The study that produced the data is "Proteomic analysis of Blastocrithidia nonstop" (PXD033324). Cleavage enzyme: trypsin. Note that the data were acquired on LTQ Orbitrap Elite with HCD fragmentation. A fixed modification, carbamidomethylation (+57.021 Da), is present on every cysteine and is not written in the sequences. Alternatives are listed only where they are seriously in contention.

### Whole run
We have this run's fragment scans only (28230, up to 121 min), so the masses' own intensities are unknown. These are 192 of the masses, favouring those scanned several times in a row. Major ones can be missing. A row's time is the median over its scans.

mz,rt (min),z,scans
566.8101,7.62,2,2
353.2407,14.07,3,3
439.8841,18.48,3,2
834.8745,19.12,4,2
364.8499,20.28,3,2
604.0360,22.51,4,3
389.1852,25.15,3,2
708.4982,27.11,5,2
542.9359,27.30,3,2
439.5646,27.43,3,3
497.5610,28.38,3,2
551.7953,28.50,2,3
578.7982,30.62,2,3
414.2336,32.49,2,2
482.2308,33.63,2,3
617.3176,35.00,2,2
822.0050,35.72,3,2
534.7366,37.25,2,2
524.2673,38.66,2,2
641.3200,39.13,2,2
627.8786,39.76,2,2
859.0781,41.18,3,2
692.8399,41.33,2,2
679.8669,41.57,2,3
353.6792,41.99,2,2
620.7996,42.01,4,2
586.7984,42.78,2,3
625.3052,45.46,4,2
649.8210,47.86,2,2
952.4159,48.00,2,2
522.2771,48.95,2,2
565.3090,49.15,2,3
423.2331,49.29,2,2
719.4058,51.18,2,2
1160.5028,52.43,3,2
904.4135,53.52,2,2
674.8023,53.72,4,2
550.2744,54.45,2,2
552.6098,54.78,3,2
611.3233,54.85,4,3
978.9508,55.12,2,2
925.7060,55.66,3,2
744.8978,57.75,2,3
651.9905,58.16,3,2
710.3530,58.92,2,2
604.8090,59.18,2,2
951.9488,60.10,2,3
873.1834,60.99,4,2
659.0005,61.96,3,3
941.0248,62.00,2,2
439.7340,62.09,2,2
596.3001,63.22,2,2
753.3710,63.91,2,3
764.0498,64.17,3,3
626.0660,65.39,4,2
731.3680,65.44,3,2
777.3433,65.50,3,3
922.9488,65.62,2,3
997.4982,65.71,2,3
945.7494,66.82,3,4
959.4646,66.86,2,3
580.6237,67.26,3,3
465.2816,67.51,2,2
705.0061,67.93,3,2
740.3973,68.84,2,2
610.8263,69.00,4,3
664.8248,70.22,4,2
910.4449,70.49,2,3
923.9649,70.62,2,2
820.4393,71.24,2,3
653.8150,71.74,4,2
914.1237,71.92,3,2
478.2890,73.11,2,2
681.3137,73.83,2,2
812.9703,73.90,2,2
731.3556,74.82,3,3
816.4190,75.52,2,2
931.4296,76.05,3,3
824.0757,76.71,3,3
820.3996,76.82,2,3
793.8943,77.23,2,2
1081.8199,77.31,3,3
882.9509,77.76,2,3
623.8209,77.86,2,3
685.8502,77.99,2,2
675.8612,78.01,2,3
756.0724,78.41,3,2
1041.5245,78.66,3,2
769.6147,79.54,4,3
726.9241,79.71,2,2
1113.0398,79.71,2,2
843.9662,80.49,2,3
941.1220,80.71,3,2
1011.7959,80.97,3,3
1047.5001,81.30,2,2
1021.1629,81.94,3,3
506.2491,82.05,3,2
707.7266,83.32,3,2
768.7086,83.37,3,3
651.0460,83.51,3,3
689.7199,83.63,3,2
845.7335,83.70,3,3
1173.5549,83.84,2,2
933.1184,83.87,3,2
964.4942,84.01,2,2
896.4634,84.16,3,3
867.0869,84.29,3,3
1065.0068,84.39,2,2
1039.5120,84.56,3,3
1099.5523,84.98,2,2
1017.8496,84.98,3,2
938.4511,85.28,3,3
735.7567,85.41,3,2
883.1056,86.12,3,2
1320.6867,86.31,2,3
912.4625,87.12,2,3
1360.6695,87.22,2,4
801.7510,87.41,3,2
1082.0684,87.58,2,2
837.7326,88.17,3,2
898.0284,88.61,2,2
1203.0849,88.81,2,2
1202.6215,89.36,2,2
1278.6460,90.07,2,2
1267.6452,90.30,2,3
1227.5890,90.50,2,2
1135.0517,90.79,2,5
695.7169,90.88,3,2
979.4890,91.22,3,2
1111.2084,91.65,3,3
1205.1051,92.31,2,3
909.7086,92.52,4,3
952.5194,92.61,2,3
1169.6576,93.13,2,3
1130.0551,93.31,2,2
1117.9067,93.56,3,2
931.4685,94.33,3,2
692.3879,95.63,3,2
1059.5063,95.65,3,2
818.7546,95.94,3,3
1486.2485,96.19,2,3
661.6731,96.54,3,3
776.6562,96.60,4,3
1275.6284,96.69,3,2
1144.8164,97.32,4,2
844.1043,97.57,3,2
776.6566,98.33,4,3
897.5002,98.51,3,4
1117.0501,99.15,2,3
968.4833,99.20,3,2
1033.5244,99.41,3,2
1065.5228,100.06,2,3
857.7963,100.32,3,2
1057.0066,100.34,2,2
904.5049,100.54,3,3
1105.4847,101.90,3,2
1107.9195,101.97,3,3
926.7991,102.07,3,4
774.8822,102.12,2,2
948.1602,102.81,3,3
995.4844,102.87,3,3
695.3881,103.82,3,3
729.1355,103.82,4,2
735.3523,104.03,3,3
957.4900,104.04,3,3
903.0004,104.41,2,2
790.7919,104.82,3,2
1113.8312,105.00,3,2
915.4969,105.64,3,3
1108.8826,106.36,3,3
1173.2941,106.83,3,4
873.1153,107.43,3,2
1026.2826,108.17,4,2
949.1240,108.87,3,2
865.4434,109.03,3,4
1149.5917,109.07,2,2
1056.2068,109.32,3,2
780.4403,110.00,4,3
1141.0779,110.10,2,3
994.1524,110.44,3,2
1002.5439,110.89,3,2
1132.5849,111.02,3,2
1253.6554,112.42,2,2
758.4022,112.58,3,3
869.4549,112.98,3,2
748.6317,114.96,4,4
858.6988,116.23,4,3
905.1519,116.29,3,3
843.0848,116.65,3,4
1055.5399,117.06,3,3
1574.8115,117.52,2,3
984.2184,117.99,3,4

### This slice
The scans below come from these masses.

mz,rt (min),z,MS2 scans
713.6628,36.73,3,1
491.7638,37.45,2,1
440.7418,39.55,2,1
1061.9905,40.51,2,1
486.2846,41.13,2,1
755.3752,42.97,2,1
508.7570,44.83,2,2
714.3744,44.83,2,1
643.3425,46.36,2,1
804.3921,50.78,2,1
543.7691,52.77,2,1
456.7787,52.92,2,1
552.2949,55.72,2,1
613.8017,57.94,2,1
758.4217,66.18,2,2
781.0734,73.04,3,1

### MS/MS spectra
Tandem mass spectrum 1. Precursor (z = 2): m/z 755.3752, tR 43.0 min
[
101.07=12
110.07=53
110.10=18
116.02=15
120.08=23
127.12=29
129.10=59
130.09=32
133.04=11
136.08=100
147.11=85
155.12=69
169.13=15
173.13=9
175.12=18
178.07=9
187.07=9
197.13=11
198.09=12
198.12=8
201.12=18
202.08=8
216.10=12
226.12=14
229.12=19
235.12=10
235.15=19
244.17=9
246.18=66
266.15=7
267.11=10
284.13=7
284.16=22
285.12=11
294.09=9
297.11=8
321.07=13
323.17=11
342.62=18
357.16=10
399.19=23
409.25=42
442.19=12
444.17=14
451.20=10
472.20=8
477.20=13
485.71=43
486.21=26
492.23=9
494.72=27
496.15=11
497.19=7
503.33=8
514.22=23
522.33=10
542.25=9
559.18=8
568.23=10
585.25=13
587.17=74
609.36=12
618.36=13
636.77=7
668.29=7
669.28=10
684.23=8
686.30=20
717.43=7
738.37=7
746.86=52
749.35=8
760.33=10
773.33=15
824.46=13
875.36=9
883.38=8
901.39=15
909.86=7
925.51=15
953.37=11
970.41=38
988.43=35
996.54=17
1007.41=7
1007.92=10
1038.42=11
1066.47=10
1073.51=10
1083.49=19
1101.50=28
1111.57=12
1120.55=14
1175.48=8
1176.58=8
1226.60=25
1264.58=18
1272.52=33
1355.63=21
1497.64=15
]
Peptide candidates: unknown

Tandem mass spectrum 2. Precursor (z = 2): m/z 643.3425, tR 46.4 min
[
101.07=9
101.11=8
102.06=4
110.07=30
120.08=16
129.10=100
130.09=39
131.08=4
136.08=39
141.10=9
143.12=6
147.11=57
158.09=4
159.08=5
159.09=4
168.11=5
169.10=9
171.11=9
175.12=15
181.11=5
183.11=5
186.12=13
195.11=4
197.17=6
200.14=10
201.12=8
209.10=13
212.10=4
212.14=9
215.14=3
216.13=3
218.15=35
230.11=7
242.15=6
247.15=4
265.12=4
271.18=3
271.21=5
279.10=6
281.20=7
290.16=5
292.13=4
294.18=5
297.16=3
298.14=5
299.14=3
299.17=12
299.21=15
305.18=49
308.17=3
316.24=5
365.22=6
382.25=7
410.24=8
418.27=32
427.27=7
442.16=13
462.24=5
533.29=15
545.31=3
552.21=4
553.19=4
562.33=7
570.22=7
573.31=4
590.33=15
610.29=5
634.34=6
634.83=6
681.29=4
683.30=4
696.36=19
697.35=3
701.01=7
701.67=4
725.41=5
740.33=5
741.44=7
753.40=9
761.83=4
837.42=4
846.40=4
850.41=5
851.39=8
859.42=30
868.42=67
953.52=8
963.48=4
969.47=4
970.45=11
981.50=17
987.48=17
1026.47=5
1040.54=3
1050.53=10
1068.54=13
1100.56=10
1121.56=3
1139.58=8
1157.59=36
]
Peptide candidates: {"KGLQYYDISAK": "99%"}
What each peak is: 101.07 immonium Q, 101.11 a1, 129.10 y1-H2O, 130.09 y1-NH3, 131.08 int SA-CO, 136.08 immonium Y, 143.12 int GL-CO, 147.11 y1, 159.08 int SA, 168.11 b2-H2O, 169.10 b2-NH3, 171.11 int GL, 186.12 b2, 200.14 y2-H2O, 201.12 y2-NH3, 218.15 y2, 242.15 int LQ, 271.21 a3, 279.10 int YD, 281.20 b3-H2O, 292.13 int QY, 299.17 int GLQ, 299.21 b3, 305.18 y3, 410.24 b4-NH3, 418.27 y4, 427.27 b4, 442.16 int YYD, 462.24 int GLQY, 533.29 y5, 562.33 a5, 570.22 int QYYD, 573.31 b5-NH3, 590.33 b5, 634.34 p-H2O 2+, 634.83 p-NH3 2+, 696.36 y6, 850.41 b7-H2O, 851.39 b7-NH3, 859.42 y7, 868.42 b7, 953.52 a8, 969.47 y8-H2O, 970.45 y8-NH3, 981.50 b8, 987.48 y8, 1040.54 a9, 1050.53 b9-H2O, 1068.54 b9, 1100.56 y9, 1121.56 b10-H2O, 1139.58 b10, 1157.59 y10

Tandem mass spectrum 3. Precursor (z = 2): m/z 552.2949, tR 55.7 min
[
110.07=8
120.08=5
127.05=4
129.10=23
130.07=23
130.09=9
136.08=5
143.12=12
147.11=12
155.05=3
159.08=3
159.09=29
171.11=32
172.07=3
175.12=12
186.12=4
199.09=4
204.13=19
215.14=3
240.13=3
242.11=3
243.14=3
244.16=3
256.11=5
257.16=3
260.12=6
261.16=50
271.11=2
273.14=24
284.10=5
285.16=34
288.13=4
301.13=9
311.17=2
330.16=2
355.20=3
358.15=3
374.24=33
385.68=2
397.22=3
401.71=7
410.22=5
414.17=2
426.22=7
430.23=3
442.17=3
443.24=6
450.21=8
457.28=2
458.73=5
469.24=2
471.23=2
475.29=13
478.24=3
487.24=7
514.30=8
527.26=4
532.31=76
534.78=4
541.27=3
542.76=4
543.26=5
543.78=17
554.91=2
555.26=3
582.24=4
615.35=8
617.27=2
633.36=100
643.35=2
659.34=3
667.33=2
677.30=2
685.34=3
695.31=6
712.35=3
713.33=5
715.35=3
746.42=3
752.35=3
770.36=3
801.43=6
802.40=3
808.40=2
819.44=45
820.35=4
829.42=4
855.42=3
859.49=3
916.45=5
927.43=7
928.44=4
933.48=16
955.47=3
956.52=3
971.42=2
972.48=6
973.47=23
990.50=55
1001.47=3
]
Peptide candidates: {"LGNWTGTLGGK": "99%"}
What each peak is: 129.10 y1-H2O, 130.09 y1-NH3, 143.12 a2, 147.11 y1, 159.08 int TG, 159.09 immonium W, 171.11 b2, 172.07 int GN, 186.12 y2-H2O, 204.13 y2, 215.14 int TL, 242.11 int TGT-H2O, 243.14 y3-H2O, 257.16 a3, 260.12 int TGT, 261.16 y3, 273.14 int NW-CO, 285.16 b3, 288.13 int WT, 301.13 int NW, 358.15 int GNW, 374.24 y4, 401.71 y8-NH3 2+, 410.22 y8 2+, 457.28 y5-H2O, 458.73 y9-NH3 2+, 471.23 b4, 475.29 y5, 487.24 y10-NH3 2+, 514.30 y6-H2O, 532.31 y6, 543.78 p-NH3 2+, 555.26 b5-NH3, 615.35 y7-H2O, 633.36 y7, 712.35 b7-H2O, 713.33 b7-NH3, 801.43 y8-H2O, 802.40 y8-NH3, 819.44 y8, 916.45 y9-NH3, 933.48 y9, 973.47 y10-NH3, 990.50 y10

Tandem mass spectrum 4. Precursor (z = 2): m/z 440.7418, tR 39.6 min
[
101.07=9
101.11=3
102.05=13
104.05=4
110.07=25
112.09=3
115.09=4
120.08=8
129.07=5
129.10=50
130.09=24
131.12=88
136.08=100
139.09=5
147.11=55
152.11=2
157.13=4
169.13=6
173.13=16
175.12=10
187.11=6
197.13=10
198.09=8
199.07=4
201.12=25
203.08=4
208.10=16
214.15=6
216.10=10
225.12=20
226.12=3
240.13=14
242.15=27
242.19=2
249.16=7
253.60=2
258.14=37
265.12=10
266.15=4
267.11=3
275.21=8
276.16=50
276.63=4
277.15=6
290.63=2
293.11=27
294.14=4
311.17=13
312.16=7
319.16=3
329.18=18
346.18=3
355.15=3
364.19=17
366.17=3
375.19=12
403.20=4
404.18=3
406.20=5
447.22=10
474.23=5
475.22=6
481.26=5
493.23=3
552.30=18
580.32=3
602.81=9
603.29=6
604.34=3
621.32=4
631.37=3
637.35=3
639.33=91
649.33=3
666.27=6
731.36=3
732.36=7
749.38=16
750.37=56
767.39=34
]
Peptide candidates: {"LQSLYEK": "70%"}
What each peak is: 101.07 immonium Q, 101.11 immonium K, 102.05 immonium E, 129.10 y1-H2O, 130.09 y1-NH3, 136.08 immonium Y, 147.11 y1, 173.13 int SL-CO, 198.09 int QS-H2O, 201.12 int SL, 214.15 a2, 216.10 int QS, 225.12 b2-NH3, 242.15 b2, 249.16 int LY-CO, 258.14 y2-H2O, 265.12 int YE-CO, 276.16 y2, 277.15 int LY, 293.11 int YE, 311.17 b3-H2O, 312.16 b3-NH3, 329.18 b3, 346.18 int SLY-H2O, 364.19 int SLY, 375.19 y6-H2O 2+, 406.20 int LYE, 493.23 int SLYE, 552.30 y4, 639.33 y5, 749.38 y6-H2O, 750.37 y6-NH3, 767.39 y6

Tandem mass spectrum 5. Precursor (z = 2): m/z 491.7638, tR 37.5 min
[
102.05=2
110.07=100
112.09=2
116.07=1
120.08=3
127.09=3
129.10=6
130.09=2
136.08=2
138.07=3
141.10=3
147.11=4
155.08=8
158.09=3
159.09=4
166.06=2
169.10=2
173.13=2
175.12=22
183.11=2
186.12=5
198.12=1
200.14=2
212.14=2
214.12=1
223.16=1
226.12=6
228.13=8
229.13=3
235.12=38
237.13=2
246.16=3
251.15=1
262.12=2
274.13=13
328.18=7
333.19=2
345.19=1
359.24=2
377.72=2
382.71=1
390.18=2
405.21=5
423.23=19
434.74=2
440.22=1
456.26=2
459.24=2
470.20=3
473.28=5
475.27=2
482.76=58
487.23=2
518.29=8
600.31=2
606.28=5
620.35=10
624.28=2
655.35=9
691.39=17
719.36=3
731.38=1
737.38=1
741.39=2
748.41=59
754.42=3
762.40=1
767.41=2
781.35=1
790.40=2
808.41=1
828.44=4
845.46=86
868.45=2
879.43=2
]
Peptide candidates: {"HPGAFNIAR": "99%"}
What each peak is: 110.07 immonium H, 112.09 immonium R-NH3, 120.08 immonium F, 127.09 int PG-CO, 155.08 int PG, 158.09 y1-NH3, 175.12 y1, 200.14 int NI-CO, 226.12 int PGA, 228.13 int NI, 229.13 y2-NH3, 235.12 b2, 246.16 y2, 262.12 int FN, 274.13 b3-H2O, 359.24 y3, 390.18 int GAFN, 423.23 y8 2+, 456.26 y4-NH3, 473.28 y4, 482.76 p-H2O 2+, 487.23 int PGAFN, 600.31 int PGAFNI, 606.28 b6-H2O, 620.35 y5, 624.28 b6, 691.39 y6, 719.36 b7-H2O, 731.38 y7-NH3, 737.38 b7, 748.41 y7, 790.40 b8-H2O, 808.41 b8, 828.44 y8-NH3, 845.46 y8

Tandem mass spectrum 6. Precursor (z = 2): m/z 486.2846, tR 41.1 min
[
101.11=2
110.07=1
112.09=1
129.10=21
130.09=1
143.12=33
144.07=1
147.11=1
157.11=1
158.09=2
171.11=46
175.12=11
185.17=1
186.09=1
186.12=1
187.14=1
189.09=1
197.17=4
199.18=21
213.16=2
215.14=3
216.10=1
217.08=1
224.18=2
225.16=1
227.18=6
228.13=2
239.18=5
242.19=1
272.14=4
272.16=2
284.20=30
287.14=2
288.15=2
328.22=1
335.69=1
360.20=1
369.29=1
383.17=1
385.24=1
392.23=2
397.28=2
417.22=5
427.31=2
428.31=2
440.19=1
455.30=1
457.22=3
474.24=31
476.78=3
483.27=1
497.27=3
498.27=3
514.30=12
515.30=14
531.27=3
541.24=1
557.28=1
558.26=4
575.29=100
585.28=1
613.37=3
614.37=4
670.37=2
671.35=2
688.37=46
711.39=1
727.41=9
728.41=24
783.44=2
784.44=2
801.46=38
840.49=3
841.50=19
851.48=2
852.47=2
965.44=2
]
Peptide candidates: {"AVLITGGANR": "99%"}
What each peak is: 112.09 immonium R-NH3, 143.12 a2, 157.11 y1-H2O, 158.09 y1-NH3, 171.11 b2, 175.12 y1, 185.17 int VL-CO, 186.09 int AN, 187.14 int IT-CO, 199.18 int LI-CO, 213.16 int VL, 215.14 int IT, 216.10 int TGG, 227.18 int LI, 272.14 y2-NH3, 272.16 int ITG, 284.20 b3, 287.14 int TGGA, 288.15 y6 2+, 328.22 int LIT, 335.69 y7-H2O 2+, 360.20 y3, 369.29 a4, 385.24 int LITG, 392.23 y8-H2O 2+, 397.28 b4, 417.22 y4, 457.22 y5-NH3, 474.24 y5, 557.28 y6-H2O, 558.26 y6-NH3, 575.29 y6, 670.37 y7-H2O, 671.35 y7-NH3, 688.37 y7, 783.44 y8-H2O, 784.44 y8-NH3, 801.46 y8

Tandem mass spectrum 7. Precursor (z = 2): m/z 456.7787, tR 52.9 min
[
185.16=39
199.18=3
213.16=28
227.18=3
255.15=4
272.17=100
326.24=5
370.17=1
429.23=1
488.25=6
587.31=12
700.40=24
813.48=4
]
Peptide candidates: {"VLLVTDPR": "99%"}
What each peak is: 185.16 a2, 199.18 int LL-CO, 213.16 b2, 227.18 int LL, 255.15 y2-NH3, 272.17 y2, 326.24 b3, 370.17 y3-NH3, 429.23 int LVTD, 488.25 y4, 587.31 y5, 700.40 y6, 813.48 y7

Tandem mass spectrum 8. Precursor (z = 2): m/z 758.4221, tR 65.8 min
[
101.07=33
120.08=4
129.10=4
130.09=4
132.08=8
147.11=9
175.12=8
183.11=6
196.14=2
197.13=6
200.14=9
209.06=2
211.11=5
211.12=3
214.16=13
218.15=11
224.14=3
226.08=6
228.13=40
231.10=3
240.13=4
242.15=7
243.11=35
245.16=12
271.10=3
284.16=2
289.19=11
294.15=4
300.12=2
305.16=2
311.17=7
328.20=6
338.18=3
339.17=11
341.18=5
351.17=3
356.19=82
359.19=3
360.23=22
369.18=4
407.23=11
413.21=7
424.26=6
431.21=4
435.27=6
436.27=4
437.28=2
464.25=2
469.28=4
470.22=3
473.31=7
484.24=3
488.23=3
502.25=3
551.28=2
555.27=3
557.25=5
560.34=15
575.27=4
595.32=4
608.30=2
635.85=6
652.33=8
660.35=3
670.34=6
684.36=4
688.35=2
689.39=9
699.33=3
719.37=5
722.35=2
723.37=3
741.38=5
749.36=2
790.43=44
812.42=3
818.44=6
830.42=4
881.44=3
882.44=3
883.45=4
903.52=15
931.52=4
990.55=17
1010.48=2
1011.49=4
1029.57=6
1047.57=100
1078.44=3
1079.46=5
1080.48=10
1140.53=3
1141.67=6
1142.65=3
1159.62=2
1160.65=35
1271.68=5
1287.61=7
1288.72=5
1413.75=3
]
Peptide candidates: {"INQIGTISESIAAAK": "99%"}
What each peak is: 101.07 immonium Q, 129.10 y1-H2O, 130.09 y1-NH3, 147.11 y1, 200.14 a2, 211.11 b2-NH3, 214.16 int QI-CO, 218.15 y2, 228.13 b2, 242.15 int QI, 243.11 int NQ, 289.19 y3, 328.20 a3, 338.18 b3-H2O, 339.17 b3-NH3, 356.19 b3, 359.19 int GTIS, 360.23 y4, 431.21 int TISE, 469.28 b4, 473.31 y5, 560.34 y6, 635.85 y13-H2O 2+, 689.39 y7, 990.55 y10, 1047.57 y11, 1142.65 y12-H2O, 1160.65 y12, 1271.68 y13-NH3, 1288.72 y13

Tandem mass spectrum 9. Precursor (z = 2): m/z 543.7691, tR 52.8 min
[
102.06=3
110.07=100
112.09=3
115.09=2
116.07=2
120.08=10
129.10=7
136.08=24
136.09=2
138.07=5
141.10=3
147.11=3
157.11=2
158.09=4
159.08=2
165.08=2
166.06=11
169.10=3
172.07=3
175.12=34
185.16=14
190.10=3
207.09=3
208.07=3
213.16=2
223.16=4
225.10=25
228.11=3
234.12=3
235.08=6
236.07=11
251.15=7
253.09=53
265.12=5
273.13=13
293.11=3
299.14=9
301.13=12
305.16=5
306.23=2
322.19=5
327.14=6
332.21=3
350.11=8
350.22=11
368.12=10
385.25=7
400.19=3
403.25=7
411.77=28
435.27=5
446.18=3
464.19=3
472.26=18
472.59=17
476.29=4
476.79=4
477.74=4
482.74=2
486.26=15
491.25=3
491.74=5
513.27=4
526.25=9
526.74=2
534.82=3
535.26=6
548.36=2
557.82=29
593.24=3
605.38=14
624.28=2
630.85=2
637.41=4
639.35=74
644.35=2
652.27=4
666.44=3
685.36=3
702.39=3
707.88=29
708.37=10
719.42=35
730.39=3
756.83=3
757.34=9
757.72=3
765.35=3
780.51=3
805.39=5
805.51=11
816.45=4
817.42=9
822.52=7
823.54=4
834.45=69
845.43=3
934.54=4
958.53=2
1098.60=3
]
Peptide candidates: {"DHDNGLLFR": "99%"}
What each peak is: 110.07 immonium H, 112.09 immonium R-NH3, 120.08 immonium F, 157.11 y1-H2O, 158.09 y1-NH3, 172.07 int NG, 175.12 y1, 225.10 a2, 235.08 b2-H2O, 253.09 b2, 305.16 y2-NH3, 322.19 y2, 350.11 b3-H2O, 368.12 b3, 400.19 int DNGL, 477.74 y8-NH3 2+, 486.26 y8 2+, 535.26 p-NH3 2+, 548.36 y4, 605.38 y5, 624.28 a6, 652.27 b6, 702.39 y6-NH3, 719.42 y6, 765.35 b7, 817.42 y7-NH3, 834.45 y7

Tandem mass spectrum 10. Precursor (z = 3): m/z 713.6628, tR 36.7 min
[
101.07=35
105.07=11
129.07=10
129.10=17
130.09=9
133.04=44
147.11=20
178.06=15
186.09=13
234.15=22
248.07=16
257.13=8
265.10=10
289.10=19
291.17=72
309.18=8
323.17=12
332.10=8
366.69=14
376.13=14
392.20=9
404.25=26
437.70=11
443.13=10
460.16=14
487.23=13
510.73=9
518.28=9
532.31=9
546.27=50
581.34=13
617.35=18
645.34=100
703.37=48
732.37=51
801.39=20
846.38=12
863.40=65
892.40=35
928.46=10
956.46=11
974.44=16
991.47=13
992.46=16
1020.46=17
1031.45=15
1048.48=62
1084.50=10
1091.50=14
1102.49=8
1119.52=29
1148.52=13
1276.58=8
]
Peptide candidates: {"M(ox)REIVSCQAGQCGNQIGSK": "99%"}
What each peak is: 101.07 immonium Q, 129.07 int AG, 129.10 y1-H2O, 130.09 y1-NH3, 133.04 immonium C(cam), 147.11 y1, 186.09 int GQ, 234.15 y2, 248.07 int SC, 257.13 int QAG, 289.10 int CQ, 291.17 y3, 323.17 b5 2+, 332.10 int CGN, 366.69 b6 2+, 376.13 int SCQ, 404.25 y4, 437.70 b7-H2O 2+, 460.16 int QCGN, 487.23 y9-H2O 2+, 510.73 b8 2+, 518.28 a4, 546.27 b4, 581.34 b5-CH4SO, 617.35 a5, 645.34 b5, 703.37 y7, 732.37 b6, 846.38 y8-NH3, 863.40 y8, 892.40 b7, 956.46 b8-CH4SO, 974.44 y9-NH3, 991.47 y9, 992.46 a8, 1020.46 b8, 1031.45 y10-NH3, 1048.48 y10, 1091.50 b9, 1102.49 y11-NH3, 1119.52 y11, 1148.52 b10, 1276.58 b11

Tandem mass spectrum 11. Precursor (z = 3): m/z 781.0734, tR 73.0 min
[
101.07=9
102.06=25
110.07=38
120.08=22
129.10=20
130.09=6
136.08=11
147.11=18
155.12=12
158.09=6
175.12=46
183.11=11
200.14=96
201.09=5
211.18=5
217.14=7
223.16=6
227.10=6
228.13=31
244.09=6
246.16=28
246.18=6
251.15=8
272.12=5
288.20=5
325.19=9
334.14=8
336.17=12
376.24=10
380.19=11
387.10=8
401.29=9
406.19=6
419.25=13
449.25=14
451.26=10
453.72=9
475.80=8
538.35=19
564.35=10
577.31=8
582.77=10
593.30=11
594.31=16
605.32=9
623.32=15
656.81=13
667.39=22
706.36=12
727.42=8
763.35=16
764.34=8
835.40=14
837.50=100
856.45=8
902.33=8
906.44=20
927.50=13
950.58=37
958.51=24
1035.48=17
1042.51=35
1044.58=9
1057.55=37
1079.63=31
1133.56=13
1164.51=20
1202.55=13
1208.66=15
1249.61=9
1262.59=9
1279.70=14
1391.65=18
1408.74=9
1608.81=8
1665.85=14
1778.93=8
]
Peptide candidates: {"NIPTHLGAEEAEEIGIEHLLR": "99%"}
What each peak is: 102.06 immonium E, 110.07 immonium H, 158.09 y1-NH3, 175.12 y1, 200.14 a2, 201.09 int AE, 223.16 int HL-CO, 228.13 b2, 251.15 int HL, 288.20 y2, 325.19 b3, 336.17 int PTH, 380.19 int IEH, 401.29 y3, 419.25 y7 2+, 449.25 int IPTH, 475.80 y8 2+, 538.35 y4, 577.31 int PTHLGA, 667.39 y5, 837.50 y7, 950.58 y8, 958.51 y17 2+, 1057.55 y19 2+, 1079.63 y9, 1133.56 b11, 1208.66 y10, 1262.59 b12, 1279.70 y11, 1391.65 b13, 1408.74 y12, 1608.81 y14, 1665.85 y15, 1778.93 y16

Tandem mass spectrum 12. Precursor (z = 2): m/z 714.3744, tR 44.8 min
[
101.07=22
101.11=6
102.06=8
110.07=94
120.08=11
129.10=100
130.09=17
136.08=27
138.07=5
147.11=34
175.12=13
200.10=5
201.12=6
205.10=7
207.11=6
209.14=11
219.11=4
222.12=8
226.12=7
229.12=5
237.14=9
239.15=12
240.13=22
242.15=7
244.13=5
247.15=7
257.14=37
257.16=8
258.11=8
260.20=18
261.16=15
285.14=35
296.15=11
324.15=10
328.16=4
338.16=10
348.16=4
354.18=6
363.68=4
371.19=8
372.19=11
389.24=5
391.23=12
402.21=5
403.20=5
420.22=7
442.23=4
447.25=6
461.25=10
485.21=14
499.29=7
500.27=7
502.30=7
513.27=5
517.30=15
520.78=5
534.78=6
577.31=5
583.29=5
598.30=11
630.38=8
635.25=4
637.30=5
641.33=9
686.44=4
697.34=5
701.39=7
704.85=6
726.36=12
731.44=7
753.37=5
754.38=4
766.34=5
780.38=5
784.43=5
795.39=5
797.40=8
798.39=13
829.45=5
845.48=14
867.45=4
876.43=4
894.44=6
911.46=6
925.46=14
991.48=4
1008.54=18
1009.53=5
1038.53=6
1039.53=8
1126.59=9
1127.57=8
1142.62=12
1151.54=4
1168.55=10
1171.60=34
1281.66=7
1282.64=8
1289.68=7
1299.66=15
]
Peptide candidates: {"KQYYNTIQELK": "90%"}
What each peak is: 101.07 immonium Q, 101.11 a1, 102.06 immonium E, 129.10 y1-H2O, 130.09 y1-NH3, 136.08 immonium Y, 147.11 y1, 239.15 b2-H2O, 240.13 b2-NH3, 257.16 b2, 260.20 y2, 371.19 int IQE, 389.24 y3, 402.21 b3-H2O, 403.20 b3-NH3, 420.22 b3, 499.29 y4-H2O, 500.27 y4-NH3, 517.30 y4, 583.29 b4, 630.38 y5, 641.33 b10 2+, 697.34 b5, 731.44 y6, 780.38 b6-H2O, 798.39 b6, 845.48 y7, 894.44 b7-NH3, 911.46 b7, 1008.54 y8, 1039.53 b8, 1151.54 b9-NH3, 1168.55 b9, 1171.60 y9, 1281.66 b10, 1282.64 y10-NH3, 1299.66 y10

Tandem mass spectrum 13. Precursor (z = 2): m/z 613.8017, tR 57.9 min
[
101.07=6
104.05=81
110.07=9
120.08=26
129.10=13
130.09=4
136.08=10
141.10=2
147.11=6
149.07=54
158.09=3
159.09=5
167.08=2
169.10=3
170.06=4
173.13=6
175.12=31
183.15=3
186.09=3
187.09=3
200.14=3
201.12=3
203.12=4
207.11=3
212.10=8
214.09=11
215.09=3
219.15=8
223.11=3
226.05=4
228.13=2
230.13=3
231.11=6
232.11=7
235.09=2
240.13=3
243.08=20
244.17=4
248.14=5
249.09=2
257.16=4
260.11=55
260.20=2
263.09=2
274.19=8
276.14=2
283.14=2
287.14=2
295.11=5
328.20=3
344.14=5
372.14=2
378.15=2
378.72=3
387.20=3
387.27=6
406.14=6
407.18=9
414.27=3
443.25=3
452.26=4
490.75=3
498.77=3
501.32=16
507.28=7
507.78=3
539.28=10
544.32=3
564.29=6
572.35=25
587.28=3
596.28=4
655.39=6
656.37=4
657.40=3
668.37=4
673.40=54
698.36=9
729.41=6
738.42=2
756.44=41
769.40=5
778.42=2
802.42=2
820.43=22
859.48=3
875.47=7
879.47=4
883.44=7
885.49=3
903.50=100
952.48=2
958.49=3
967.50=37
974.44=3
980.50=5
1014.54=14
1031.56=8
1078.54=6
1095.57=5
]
Peptide candidates: {"MQFM(ox)TANLVR": "99%"}
What each peak is: 101.07 immonium Q, 104.05 immonium M, 120.08 immonium F, 158.09 y1-NH3, 175.12 y1, 186.09 int AN, 200.14 int NL-CO, 228.13 int NL, 232.11 a2, 243.08 b2-NH3, 248.14 int QF-CO, 249.09 int M(ox)T, 257.16 y2-NH3, 260.11 b2, 274.19 y2, 276.14 int QF, 287.14 int TAN, 295.11 int FM(ox), 328.20 y6-H2O 2+, 387.27 y3, 407.18 b3, 501.32 y4, 539.28 y9-H2O 2+, 572.35 y5, 655.39 y6-H2O, 656.37 y6-NH3, 673.40 y6, 756.44 y7-CH4SO, 802.42 y7-H2O, 820.43 y7, 903.50 y8-CH4SO, 967.50 y8, 1031.56 y9-CH4SO, 1078.54 y9-NH3, 1095.57 y9

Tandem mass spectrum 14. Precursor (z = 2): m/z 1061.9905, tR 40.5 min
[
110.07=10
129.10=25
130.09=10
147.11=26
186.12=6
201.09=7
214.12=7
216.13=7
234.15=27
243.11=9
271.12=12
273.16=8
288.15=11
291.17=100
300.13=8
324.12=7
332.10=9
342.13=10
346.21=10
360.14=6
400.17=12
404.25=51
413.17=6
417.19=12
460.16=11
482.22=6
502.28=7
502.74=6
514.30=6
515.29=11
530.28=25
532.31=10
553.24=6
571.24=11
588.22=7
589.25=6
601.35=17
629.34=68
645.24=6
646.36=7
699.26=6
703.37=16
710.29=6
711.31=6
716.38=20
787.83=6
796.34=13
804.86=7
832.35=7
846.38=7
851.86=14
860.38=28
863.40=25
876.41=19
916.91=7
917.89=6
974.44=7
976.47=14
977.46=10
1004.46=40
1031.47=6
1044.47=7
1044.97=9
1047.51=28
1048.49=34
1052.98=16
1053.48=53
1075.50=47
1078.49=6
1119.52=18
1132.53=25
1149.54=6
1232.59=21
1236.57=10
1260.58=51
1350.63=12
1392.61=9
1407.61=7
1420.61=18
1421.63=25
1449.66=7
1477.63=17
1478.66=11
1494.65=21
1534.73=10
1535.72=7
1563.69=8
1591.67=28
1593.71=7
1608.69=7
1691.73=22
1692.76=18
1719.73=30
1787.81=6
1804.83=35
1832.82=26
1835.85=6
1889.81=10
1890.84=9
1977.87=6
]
Against scan 10, the neutral mass is about 16.00 Da lighter. The peaks in common include that scan's y1, y2, y3, y4, y7, y8, y10 and y11. Shifted by that mass: scan 10's b4 to 530.28, b5 to 629.34, b6 to 716.38, b7 to 876.41, b8 to 1004.46.
Peptide candidates: {"MREIVSCQAGQCGNQIGSK": "99%"}
What each peak is: 129.10 y1-H2O, 130.09 y1-NH3, 147.11 y1, 216.13 y2-H2O, 234.15 y2, 243.11 int NQ, 271.12 b2-NH3, 273.16 y3-H2O, 288.15 b2, 291.17 y3, 300.13 int GNQ, 332.10 int CGN, 400.17 b3-NH3, 404.25 y4, 417.19 b3, 460.16 int QCGN, 502.28 a4, 514.30 y5-H2O, 515.29 y5-NH3, 530.28 b4, 532.31 y5, 601.35 a5, 629.34 b5, 646.36 y6, 703.37 y7, 716.38 b6, 787.83 b14-NH3 2+, 796.34 b14 2+, 846.38 y8-NH3, 851.86 b15-NH3 2+, 860.38 b15 2+, 863.40 y8, 876.41 b7, 916.91 b16 2+, 974.44 y9-NH3, 976.47 a8, 1004.46 b8, 1047.51 a9, 1048.49 y10, 1052.98 p-H2O 2+, 1053.48 p-NH3 2+, 1075.50 b9, 1119.52 y11, 1132.53 b10, 1232.59 a11, 1260.58 b11, 1392.61 a12, 1407.61 y13, 1420.61 b12, 1477.63 b13, 1494.65 y14, 1563.69 a14, 1591.67 b14, 1593.71 y15, 1719.73 b15, 1804.83 a16, 1832.82 b16, 1835.85 y17

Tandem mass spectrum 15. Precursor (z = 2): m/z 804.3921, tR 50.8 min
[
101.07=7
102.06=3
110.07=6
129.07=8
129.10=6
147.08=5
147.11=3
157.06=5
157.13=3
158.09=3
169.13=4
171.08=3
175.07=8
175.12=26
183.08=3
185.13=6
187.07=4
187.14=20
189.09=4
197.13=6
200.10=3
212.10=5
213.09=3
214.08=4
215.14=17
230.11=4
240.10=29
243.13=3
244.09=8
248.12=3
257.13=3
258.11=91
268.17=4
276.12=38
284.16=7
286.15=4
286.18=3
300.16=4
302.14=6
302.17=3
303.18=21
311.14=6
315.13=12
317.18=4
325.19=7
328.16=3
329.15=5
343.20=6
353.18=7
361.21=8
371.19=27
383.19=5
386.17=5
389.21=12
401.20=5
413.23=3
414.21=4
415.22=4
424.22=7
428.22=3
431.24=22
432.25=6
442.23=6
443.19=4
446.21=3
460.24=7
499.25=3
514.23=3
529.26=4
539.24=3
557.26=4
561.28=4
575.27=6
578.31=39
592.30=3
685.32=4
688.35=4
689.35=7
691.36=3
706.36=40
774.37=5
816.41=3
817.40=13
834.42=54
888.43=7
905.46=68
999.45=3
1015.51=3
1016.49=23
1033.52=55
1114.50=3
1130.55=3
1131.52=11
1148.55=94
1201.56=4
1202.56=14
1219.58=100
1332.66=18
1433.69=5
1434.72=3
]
Peptide candidates: {"SSTLADQAQQFQQR": "99%"}
What each peak is: 101.07 immonium Q, 147.08 a2, 157.06 b2-H2O, 157.13 int LA-CO, 158.09 y1-NH3, 171.08 int ST-H2O, 175.07 b2, 175.12 y1, 185.13 int LA, 187.07 int AD, 187.14 int TL-CO, 189.09 int ST, 197.13 int TL-H2O, 200.10 int QA, 215.14 int TL, 244.09 int DQ, 248.12 a3, 257.13 int QQ, 258.11 b3-H2O, 268.17 int TLA-H2O, 276.12 b3, 284.16 int STL-H2O, 286.15 y2-NH3, 286.18 int TLA, 300.16 int LAD, 302.17 int STL, 303.18 y2, 315.13 int ADQ, 328.16 int QAQ, 361.21 a4, 371.19 b4-H2O, 386.17 int ADQA, 389.21 b4, 401.20 int TLAD, 413.23 y3-H2O, 414.21 y3-NH3, 428.22 int LADQ, 431.24 y3, 432.25 a5, 442.23 b5-H2O, 443.19 int DQAQ, 460.24 b5, 557.26 b6-H2O, 561.28 y4-NH3, 575.27 b6, 578.31 y4, 685.32 b7-H2O, 706.36 y5, 817.40 y6-NH3, 834.42 y6, 888.43 y7-NH3, 905.46 y7, 1016.49 y8-NH3, 1033.52 y8, 1131.52 y9-NH3, 1148.55 y9, 1202.56 y10-NH3, 1219.58 y10, 1332.66 y11

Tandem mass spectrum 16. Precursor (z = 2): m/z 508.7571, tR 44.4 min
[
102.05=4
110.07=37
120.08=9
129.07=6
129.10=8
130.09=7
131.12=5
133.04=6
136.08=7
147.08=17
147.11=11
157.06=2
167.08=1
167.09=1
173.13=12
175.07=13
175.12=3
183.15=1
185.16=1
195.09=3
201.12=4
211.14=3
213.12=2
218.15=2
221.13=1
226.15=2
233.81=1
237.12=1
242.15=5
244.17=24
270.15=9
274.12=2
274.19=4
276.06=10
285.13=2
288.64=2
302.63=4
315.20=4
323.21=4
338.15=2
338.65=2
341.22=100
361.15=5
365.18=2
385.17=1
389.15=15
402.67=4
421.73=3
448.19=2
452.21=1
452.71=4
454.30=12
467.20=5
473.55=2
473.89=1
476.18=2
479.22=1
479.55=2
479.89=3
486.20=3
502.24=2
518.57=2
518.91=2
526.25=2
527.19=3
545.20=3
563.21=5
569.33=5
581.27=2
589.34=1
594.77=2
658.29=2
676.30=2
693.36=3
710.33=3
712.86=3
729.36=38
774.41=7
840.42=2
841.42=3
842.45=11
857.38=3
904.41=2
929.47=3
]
Peptide candidates: {"SSICDIPPK": "99%"}
What each peak is: 129.10 y1-H2O, 130.09 y1-NH3, 133.04 immonium C(cam), 147.08 a2, 147.11 y1, 157.06 b2-H2O, 173.13 int SI-CO, 175.07 b2, 183.15 int IP-CO, 201.12 int SI, 211.14 int IP, 226.15 y2-H2O, 244.17 y2, 270.15 b3-H2O, 274.12 int IC, 276.06 int CD, 323.21 y3-H2O, 341.22 y3, 361.15 int SIC, 365.18 y6 2+, 389.15 int ICD, 421.73 y7 2+, 448.19 b4, 454.30 y4, 486.20 int CDIP, 502.24 int ICDI, 545.20 b5-H2O, 563.21 b5, 569.33 y5, 658.29 b6-H2O, 676.30 b6, 729.36 y6, 842.45 y7, 929.47 y8

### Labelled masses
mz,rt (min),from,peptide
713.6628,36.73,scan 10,M(ox)REIVSCQAGQCGNQIGSK
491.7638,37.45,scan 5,HPGAFNIAR
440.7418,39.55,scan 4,LQSLYEK (uncertain)
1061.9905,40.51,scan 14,MREIVSCQAGQCGNQIGSK
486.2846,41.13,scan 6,AVLITGGANR
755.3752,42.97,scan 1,unknown
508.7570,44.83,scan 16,SSICDIPPK
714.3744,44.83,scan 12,KQYYNTIQELK
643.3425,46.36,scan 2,KGLQYYDISAK
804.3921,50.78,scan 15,SSTLADQAQQFQQR
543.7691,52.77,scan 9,DHDNGLLFR
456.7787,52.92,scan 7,VLLVTDPR
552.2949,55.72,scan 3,LGNWTGTLGGK
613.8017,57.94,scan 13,MQFM(ox)TANLVR
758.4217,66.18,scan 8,INQIGTISESIAAAK
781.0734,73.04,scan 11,NIPTHLGAEEAEEIGIEHLLR